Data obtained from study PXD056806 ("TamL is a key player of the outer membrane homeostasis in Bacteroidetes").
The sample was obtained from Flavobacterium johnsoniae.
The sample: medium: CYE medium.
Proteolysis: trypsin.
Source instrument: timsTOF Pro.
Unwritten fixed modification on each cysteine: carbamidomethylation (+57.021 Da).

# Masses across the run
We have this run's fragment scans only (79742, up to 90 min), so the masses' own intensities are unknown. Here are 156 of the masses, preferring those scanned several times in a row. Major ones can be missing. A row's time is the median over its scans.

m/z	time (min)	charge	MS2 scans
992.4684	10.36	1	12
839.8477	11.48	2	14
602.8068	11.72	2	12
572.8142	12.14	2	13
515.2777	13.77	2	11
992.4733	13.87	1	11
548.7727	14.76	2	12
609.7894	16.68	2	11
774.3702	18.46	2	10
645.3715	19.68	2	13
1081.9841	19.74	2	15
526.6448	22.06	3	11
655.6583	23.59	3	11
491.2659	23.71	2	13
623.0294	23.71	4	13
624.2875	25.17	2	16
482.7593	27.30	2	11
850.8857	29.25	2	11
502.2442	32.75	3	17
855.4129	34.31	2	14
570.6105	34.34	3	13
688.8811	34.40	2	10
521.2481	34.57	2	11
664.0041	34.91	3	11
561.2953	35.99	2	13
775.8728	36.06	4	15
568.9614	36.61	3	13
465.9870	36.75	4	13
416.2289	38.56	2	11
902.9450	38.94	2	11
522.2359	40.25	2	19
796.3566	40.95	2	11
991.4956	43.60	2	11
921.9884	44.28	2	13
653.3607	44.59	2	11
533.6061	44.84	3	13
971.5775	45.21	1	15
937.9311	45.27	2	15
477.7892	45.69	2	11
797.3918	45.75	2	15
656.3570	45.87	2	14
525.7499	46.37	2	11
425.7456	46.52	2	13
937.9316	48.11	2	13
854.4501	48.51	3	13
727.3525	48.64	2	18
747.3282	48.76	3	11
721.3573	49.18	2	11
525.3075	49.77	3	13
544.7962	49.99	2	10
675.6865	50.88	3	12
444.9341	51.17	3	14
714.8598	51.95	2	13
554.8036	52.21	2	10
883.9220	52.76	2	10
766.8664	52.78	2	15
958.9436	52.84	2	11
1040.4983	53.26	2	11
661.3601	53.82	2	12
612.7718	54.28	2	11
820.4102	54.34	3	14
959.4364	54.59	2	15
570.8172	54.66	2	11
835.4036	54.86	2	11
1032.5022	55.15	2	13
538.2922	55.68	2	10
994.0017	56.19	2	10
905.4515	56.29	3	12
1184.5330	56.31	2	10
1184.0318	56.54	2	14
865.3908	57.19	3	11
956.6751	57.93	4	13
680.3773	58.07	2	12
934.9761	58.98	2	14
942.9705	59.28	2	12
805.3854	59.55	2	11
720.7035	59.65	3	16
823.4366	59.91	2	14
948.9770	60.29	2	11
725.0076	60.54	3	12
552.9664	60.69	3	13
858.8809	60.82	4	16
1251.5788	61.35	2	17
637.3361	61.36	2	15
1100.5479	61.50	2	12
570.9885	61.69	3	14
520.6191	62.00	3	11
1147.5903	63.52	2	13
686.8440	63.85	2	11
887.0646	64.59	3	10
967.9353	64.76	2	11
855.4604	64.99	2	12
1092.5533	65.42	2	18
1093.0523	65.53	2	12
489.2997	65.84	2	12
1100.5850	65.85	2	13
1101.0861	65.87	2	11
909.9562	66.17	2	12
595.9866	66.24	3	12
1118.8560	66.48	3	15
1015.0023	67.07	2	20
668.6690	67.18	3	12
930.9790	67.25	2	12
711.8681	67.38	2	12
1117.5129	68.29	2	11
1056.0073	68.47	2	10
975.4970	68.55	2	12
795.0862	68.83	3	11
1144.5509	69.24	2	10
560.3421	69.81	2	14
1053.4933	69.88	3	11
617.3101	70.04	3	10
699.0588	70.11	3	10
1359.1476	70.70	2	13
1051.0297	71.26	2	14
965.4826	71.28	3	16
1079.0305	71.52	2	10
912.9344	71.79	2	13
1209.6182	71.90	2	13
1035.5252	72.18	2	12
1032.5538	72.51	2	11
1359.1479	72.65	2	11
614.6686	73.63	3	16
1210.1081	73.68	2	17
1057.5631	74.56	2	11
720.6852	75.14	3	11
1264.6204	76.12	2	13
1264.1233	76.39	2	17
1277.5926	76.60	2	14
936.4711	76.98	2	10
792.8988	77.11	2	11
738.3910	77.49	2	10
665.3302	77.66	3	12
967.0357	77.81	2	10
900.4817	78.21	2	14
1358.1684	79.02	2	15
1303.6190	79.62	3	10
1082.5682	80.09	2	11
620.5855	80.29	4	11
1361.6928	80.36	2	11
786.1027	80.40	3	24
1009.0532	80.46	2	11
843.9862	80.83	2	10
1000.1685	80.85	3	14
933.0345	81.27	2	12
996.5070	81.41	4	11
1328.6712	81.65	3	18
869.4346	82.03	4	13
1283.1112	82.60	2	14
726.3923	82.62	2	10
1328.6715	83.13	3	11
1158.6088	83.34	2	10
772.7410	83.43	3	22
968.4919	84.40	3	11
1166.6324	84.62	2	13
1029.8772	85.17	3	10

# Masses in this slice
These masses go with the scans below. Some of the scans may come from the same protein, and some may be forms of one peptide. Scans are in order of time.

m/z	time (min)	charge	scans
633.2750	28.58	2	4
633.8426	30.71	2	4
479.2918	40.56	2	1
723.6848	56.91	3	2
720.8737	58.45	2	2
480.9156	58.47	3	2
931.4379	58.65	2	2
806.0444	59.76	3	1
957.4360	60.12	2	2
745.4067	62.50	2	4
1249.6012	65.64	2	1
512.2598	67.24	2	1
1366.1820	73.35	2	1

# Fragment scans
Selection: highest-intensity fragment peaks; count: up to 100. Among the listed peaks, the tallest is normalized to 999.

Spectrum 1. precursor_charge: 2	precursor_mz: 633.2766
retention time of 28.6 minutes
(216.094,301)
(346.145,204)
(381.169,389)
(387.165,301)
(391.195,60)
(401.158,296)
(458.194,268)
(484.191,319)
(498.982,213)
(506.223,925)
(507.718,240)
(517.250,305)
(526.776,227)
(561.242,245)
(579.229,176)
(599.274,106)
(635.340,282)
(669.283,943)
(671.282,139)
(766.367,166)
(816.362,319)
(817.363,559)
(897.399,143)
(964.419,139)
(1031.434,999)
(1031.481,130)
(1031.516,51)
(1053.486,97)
Interpretation: AYSQFYDSER (0.99)
Labelled peaks: y3 = 391.195 | y4 = 506.223 | y8-NH3++ = 507.718 | y5 = 669.283 | y6 = 816.362 | y8 = 1031.434

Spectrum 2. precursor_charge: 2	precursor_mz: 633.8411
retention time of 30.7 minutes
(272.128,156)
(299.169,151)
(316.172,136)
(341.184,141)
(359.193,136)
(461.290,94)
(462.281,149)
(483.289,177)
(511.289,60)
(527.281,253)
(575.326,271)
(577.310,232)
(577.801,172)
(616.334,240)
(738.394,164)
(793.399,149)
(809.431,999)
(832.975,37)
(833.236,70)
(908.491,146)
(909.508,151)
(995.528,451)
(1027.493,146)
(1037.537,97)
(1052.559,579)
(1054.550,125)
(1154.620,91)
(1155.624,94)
Interpretation: LTGSVAYNWKK (0.90)
Labelled peaks: b4-H2O = 341.184 | b4 = 359.193 | y3 = 461.290 | b6-H2O = 511.289 | y4 = 575.326 | y10++ = 577.310 | y5 = 738.394 | y6 = 809.431 | y7 = 908.491 | y8 = 995.528 | y9 = 1052.559

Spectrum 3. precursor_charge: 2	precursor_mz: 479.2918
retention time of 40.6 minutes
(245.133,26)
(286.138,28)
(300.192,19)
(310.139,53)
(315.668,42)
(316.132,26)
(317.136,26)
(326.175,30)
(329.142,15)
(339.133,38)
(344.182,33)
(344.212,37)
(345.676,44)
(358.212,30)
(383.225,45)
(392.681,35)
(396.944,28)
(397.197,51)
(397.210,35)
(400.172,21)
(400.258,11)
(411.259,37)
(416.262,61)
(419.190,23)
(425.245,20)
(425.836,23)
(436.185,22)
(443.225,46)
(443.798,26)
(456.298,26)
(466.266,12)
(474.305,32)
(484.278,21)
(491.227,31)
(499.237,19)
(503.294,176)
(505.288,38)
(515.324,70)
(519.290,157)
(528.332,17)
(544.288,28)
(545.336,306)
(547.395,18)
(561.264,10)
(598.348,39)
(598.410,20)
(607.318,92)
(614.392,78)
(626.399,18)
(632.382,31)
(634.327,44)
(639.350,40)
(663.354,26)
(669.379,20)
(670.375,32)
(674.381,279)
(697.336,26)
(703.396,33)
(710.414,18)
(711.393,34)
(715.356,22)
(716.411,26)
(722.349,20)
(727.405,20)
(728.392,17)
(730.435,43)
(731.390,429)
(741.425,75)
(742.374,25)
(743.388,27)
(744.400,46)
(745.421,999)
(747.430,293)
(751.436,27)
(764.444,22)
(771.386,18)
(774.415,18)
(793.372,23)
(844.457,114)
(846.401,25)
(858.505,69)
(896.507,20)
Interpretation: VIAEALVSR (0.99)
Labelled peaks: int LVS = 300.192 | y4-H2O = 456.298 | b5-H2O = 466.266 | y4 = 474.305 | b5 = 484.278 | y5 = 545.336 | y6 = 674.381 | y7-H2O = 727.405 | y7-NH3 = 728.392 | y7 = 745.421 | y8 = 858.505

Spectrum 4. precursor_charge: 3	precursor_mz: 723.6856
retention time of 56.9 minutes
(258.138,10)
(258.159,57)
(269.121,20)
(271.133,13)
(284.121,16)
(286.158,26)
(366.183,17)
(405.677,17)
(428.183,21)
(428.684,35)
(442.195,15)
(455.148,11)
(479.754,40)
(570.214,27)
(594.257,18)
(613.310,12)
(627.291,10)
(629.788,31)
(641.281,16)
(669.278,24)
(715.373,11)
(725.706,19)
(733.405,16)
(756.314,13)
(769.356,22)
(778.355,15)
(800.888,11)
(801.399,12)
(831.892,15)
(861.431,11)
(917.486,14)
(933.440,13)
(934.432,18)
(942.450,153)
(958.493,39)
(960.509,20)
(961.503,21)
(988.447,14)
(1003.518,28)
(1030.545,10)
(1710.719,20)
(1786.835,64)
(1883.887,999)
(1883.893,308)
Interpretation: WVPGEGGGDVWAPENTDKVR (0.90)
Labelled peaks: a2 = 258.159 | int PGE = 284.121 | b2 = 286.158 | int PENT = 442.195 | y8++ = 479.754 | y6-NH3 = 715.373 | y15++ = 800.888 | y7 = 861.431 | y18-H2O++ = 933.440 | y18++ = 942.450 | y8 = 958.493 | y17 = 1786.835 | y18 = 1883.887

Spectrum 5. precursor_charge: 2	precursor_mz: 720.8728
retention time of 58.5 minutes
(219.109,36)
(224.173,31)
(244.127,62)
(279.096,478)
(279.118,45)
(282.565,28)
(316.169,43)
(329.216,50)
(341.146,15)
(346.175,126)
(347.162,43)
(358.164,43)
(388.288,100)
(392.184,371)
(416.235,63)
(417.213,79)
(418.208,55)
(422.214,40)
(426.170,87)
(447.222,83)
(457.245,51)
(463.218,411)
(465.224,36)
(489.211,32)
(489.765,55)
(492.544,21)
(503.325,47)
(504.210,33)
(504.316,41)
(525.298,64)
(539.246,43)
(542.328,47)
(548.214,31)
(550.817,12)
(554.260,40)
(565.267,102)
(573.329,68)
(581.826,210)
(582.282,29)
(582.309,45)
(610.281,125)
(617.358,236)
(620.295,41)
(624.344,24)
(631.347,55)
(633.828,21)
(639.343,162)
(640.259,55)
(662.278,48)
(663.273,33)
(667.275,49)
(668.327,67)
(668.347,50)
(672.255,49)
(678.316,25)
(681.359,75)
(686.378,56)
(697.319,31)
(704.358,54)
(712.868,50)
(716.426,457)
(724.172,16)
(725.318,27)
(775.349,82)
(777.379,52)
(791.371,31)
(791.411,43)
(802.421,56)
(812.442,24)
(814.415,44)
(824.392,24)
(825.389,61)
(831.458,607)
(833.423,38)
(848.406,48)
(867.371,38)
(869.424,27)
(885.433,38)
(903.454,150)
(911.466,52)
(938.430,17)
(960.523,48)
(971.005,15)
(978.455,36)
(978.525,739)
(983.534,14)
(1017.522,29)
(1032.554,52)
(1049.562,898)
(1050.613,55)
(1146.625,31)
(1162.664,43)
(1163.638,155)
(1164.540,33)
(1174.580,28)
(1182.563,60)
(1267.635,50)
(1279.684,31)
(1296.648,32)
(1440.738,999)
Interpretation: YDLAFDVNDKIK (0.99)
Labelled peaks: int DK = 244.127 | b2 = 279.096 | y3 = 388.288 | b3 = 392.184 | y7++ = 416.235 | int DLAF = 447.222 | b4 = 463.218 | y8++ = 489.765 | y4 = 503.325 | y10++ = 581.826 | b10-H2O++ = 582.282 | b5 = 610.281 | y5 = 617.358 | y11++ = 639.343 | a6 = 697.319 | y6 = 716.426 | b6 = 725.318 | y7-NH3 = 814.415 | b7 = 824.392 | y7 = 831.458 | b8 = 938.430 | y8-H2O = 960.523 | y8 = 978.525 | y9-NH3 = 1032.554 | y9 = 1049.562 | y10 = 1162.664 | b10-NH3 = 1164.540 | p = 1440.738

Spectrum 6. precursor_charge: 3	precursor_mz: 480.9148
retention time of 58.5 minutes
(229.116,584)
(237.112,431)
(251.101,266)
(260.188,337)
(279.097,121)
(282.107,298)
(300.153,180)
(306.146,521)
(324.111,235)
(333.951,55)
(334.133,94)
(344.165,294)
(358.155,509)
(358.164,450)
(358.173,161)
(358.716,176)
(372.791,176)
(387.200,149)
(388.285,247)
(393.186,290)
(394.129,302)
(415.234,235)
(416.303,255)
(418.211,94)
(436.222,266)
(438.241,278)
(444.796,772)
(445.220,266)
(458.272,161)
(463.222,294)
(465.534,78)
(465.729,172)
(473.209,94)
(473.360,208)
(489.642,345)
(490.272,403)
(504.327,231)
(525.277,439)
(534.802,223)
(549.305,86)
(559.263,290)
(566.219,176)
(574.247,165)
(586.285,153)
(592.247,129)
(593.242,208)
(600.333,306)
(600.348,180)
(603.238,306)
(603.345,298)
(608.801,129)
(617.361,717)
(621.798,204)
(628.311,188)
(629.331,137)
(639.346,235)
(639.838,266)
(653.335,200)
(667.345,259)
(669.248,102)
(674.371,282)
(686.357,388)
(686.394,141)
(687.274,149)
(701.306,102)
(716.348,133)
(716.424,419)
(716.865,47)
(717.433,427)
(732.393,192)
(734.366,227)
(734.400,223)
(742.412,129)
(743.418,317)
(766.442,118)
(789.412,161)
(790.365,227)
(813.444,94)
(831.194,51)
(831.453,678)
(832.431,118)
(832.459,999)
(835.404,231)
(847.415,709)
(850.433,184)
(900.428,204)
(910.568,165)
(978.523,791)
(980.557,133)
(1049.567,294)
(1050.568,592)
The same neutral mass as scan 5, in a different charge state and at about the same time. The peaks in common include scan 5's b4, y3, y5, y6, y7, y8, y9 and y11++.
Interpretation: YDLAFDVNDKIK (0.99)
Labelled peaks: a2 = 251.101 | b2 = 279.097 | int DLA = 300.153 | int NDK = 358.173 | y6++ = 358.716 | y3 = 388.285 | b4 = 463.222 | y9++ = 525.277 | y5-NH3 = 600.333 | y5 = 617.361 | y11++ = 639.346 | y6 = 716.424 | y7-H2O = 813.444 | y7 = 831.453 | y8 = 978.523 | y9 = 1049.567

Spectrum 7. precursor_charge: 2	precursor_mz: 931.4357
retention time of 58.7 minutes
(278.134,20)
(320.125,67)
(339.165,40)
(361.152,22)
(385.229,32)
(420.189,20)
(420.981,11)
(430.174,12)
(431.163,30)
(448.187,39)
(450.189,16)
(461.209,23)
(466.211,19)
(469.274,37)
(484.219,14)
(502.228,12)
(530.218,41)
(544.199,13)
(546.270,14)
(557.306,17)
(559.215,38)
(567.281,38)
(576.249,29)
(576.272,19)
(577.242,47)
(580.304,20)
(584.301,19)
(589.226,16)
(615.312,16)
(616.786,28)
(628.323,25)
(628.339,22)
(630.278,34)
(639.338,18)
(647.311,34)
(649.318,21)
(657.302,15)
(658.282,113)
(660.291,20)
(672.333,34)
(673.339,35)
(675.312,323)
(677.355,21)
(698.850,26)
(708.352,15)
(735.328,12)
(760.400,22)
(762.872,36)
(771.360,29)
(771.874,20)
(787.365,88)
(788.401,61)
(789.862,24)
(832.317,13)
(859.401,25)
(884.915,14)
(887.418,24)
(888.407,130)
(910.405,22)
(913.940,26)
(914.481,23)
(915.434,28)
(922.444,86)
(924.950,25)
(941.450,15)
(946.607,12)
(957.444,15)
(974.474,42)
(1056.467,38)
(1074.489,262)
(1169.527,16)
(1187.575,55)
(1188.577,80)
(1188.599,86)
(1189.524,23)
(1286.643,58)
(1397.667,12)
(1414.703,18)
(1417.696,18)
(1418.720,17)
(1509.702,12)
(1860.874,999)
Interpretation: DGFQQVIWTDDATHTK (0.99)
Labelled peaks: b3 = 320.125 | a4 = 420.189 | b4-H2O = 430.174 | b4-NH3 = 431.163 | b4 = 448.187 | y5 = 557.306 | b5-NH3 = 559.215 | b5 = 576.249 | b6-H2O = 657.302 | b6-NH3 = 658.282 | y6 = 672.333 | b6 = 675.312 | y12-H2O++ = 698.850 | a7 = 760.400 | y13-H2O++ = 762.872 | b7-NH3 = 771.360 | y13++ = 771.874 | y7 = 787.365 | b7 = 788.401 | y8 = 888.407 | p-H2O++ = 922.444 | b8-NH3 = 957.444 | b8 = 974.474 | y9-H2O = 1056.467 | y9 = 1074.489 | y10 = 1187.575 | y10 isotope = 1188.577 | y11 = 1286.643 | y12-NH3 = 1397.667 | y12 = 1414.703

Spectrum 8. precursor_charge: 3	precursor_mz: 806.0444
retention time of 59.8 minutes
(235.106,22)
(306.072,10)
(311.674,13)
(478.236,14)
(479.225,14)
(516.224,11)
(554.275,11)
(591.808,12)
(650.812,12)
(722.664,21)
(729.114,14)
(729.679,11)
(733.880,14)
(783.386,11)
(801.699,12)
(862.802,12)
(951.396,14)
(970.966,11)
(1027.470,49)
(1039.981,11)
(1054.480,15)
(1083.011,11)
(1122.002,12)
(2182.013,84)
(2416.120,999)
Interpretation: AYKDENNDVWLFRPDENYK (0.60)
Labelled peaks: b2 = 235.106 | b4 = 478.236 | b9-H2O++ = 516.224 | y11++ = 733.880 | y16++ = 1027.470 | y17-NH3++ = 1083.011 | y17 = 2182.013 | p = 2416.120

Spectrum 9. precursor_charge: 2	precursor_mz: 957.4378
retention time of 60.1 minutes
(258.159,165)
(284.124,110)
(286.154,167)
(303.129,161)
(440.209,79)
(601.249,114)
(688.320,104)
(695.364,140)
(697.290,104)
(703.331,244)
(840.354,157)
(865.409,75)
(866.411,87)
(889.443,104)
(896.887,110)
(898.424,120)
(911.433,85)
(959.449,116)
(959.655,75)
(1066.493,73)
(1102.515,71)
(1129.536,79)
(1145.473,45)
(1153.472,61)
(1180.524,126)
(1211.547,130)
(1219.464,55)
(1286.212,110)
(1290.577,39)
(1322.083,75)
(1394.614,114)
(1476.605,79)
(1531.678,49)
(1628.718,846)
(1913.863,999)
Relative to scan 4, this peptide measures about 255.17 Da lighter. Recurring here: scan 4's b2. Shifted by that mass: scan 4's y8 to 703.331 (y6 here), y17 to 1531.678 (y15 here), y18 to 1628.718 (y16 here).
Interpretation: WVPGEGGGDVWAPENTDK (0.60)
Labelled peaks: a2 = 258.159 | int PGE = 284.124 | b2 = 286.154 | y6 = 703.331 | b12 = 1211.547 | b13-H2O = 1290.577 | y15 = 1531.678 | y16 = 1628.718 | p = 1913.863

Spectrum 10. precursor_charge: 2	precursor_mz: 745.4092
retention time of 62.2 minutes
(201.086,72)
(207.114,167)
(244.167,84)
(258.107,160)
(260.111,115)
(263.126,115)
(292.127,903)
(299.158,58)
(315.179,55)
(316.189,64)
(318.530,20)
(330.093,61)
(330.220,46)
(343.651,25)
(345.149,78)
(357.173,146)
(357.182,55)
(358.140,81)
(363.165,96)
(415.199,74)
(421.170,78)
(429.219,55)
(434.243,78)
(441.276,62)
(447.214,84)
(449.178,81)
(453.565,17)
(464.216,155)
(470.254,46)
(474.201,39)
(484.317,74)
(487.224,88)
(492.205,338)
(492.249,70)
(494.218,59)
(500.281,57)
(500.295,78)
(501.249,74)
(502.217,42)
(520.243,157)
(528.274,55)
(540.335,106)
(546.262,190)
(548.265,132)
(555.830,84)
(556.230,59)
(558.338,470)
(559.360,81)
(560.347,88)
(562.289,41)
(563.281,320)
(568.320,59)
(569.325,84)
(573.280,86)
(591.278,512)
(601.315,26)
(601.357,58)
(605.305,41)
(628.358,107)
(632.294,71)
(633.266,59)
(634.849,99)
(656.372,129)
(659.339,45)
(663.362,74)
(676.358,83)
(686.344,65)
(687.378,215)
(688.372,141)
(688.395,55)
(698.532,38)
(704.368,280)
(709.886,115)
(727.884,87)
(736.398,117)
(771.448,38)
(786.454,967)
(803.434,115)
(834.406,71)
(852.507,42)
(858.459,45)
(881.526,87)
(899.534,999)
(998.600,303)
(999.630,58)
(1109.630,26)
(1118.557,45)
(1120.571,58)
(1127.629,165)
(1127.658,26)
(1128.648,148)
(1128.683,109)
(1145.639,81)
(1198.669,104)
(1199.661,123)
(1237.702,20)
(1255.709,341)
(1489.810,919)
Interpretation: AYGAEVLVEWKPK (0.99)
Labelled peaks: int AE = 201.086 | a2 = 207.114 | y2 = 244.167 | int GAE = 258.107 | b3 = 292.127 | b4-H2O = 345.149 | b4 = 363.165 | int VEW = 415.199 | int YGAE = 421.170 | a5 = 464.216 | b5-H2O = 474.201 | b5 = 492.205 | y4 = 558.338 | a6 = 563.281 | b6 = 591.278 | y11++ = 628.358 | b7-H2O = 686.344 | y5 = 687.378 | b7 = 704.368 | y12++ = 709.886 | p-H2O++ = 736.398 | y6 = 786.454 | b8 = 803.434 | y7-H2O = 881.526 | y7 = 899.534 | y8 = 998.600 | y9-H2O = 1109.630 | b10 = 1118.557 | y9 = 1127.658 | y10 = 1198.669 | y10 isotope = 1199.661 | y11-H2O = 1237.702 | y11 = 1255.709 | p = 1489.810

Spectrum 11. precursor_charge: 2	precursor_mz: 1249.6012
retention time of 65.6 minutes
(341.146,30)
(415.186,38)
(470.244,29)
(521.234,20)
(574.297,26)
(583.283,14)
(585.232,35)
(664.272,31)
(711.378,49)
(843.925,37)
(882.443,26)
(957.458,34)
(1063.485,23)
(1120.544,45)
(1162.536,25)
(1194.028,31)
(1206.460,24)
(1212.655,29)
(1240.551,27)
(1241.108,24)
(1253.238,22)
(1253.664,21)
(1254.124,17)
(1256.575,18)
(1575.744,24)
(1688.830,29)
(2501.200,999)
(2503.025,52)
Interpretation: SGNPNLKPETSYQAEIGNEFFR (0.60)
Labelled peaks: b6 = 583.283 | b7 = 711.378 | y7 = 882.443 | y19++ = 1120.544 | b21++ = 1162.536 | p-NH3++ = 1241.108

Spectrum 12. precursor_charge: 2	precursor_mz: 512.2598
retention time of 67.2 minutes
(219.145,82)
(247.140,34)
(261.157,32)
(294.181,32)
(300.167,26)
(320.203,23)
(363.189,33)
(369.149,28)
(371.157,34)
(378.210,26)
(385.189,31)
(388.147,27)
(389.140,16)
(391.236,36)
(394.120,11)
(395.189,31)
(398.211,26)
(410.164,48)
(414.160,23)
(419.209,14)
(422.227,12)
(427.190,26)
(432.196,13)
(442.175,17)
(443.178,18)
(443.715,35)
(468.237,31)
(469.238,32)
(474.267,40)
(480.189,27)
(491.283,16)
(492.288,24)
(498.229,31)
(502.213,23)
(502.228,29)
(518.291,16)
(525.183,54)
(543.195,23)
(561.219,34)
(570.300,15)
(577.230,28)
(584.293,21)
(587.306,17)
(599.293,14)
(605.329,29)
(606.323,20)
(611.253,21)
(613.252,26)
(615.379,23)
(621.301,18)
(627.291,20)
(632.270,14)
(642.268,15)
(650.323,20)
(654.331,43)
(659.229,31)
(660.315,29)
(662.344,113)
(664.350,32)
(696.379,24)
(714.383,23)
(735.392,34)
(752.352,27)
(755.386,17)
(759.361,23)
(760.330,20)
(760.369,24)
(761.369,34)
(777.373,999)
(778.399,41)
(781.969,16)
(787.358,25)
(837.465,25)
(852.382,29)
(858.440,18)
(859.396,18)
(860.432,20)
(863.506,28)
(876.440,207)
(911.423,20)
Interpretation: FVDWLDTK (0.95)
Labelled peaks: a2 = 219.145 | b2 = 247.140 | int WL = 300.167 | y3 = 363.189 | y5 = 662.344 | y6-H2O = 759.361 | y6 = 777.373 | y7-H2O = 858.440 | b7-H2O = 859.396 | y7 = 876.440

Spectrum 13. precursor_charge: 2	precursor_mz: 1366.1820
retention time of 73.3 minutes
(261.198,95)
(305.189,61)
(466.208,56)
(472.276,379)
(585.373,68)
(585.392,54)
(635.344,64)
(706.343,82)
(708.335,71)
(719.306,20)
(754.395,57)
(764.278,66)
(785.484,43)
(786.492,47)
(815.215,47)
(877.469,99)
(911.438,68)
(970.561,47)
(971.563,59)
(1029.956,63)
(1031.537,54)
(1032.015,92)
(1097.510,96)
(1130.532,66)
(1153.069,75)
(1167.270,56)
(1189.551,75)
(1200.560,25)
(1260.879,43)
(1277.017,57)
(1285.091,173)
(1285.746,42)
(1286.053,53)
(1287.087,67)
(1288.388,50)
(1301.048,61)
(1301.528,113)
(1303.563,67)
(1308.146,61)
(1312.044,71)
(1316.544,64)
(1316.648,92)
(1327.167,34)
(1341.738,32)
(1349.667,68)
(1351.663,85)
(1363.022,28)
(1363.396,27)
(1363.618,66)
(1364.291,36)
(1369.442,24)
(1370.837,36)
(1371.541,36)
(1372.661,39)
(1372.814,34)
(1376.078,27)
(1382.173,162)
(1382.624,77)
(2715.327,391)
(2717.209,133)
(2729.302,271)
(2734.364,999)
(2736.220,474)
Interpretation: VTEVYNNNNGIDNNSLGQSIIPDLK (0.60)
Labelled peaks: y4 = 472.276 | b6 = 706.343 | y7 = 785.484 | y9 = 970.561 | b11-H2O = 1200.560 | y24-NH3++ = 1308.146 | y24++ = 1316.648

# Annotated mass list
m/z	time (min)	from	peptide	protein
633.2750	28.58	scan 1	AYSQFYDSER	TonB-dependent receptor (A5FNU5)
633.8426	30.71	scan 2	LTGSVAYNWKK	TonB-dependent receptor (A5FNU5)
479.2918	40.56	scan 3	VIAEALVSR	DNA polymerase-3 subunit delta (A0A1M5RIQ4)
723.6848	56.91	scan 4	WVPGEGGGDVWAPENTDKVR	TonB-dependent receptor (A5FNU5)
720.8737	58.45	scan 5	YDLAFDVNDKIK	TonB-dependent receptor (A5FNU5)
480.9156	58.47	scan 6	YDLAFDVNDKIK	TonB-dependent receptor (A5FNU5)
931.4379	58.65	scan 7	DGFQQVIWTDDATHTK	Branched-chain-amino-acid aminotransferase (A5FAK5)
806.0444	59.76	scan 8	AYKDENNDVWLFRPDENYK (uncertain)	Branched-chain-amino-acid aminotransferase (A5FAK5), if the peptide is right
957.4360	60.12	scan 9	WVPGEGGGDVWAPENTDK (uncertain)	TonB-dependent receptor (A5FNU5), if the peptide is right
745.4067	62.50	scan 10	AYGAEVLVEWKPK	TonB-dependent receptor (A5FNU5)
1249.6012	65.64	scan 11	SGNPNLKPETSYQAEIGNEFFR (uncertain)	TonB-dependent receptor (A5FNU5), if the peptide is right
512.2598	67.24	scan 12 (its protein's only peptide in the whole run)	FVDWLDTK	MFS transporter (A0A1J7BMC5) (rests on one peptide)
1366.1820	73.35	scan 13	VTEVYNNNNGIDNNSLGQSIIPDLK (uncertain)	histidine kinase (A5FE88), if the peptide is right

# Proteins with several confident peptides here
- Scans 1, 2, 4, 5, 6 and 10: 5 peptides of TonB-dependent receptor (Fjoh_0091, A5FNU5). These scans cover residues 222-231, 299-310, 445-477 and 517-527 of its 607 residues. Scans 9 and 11 may belong here too.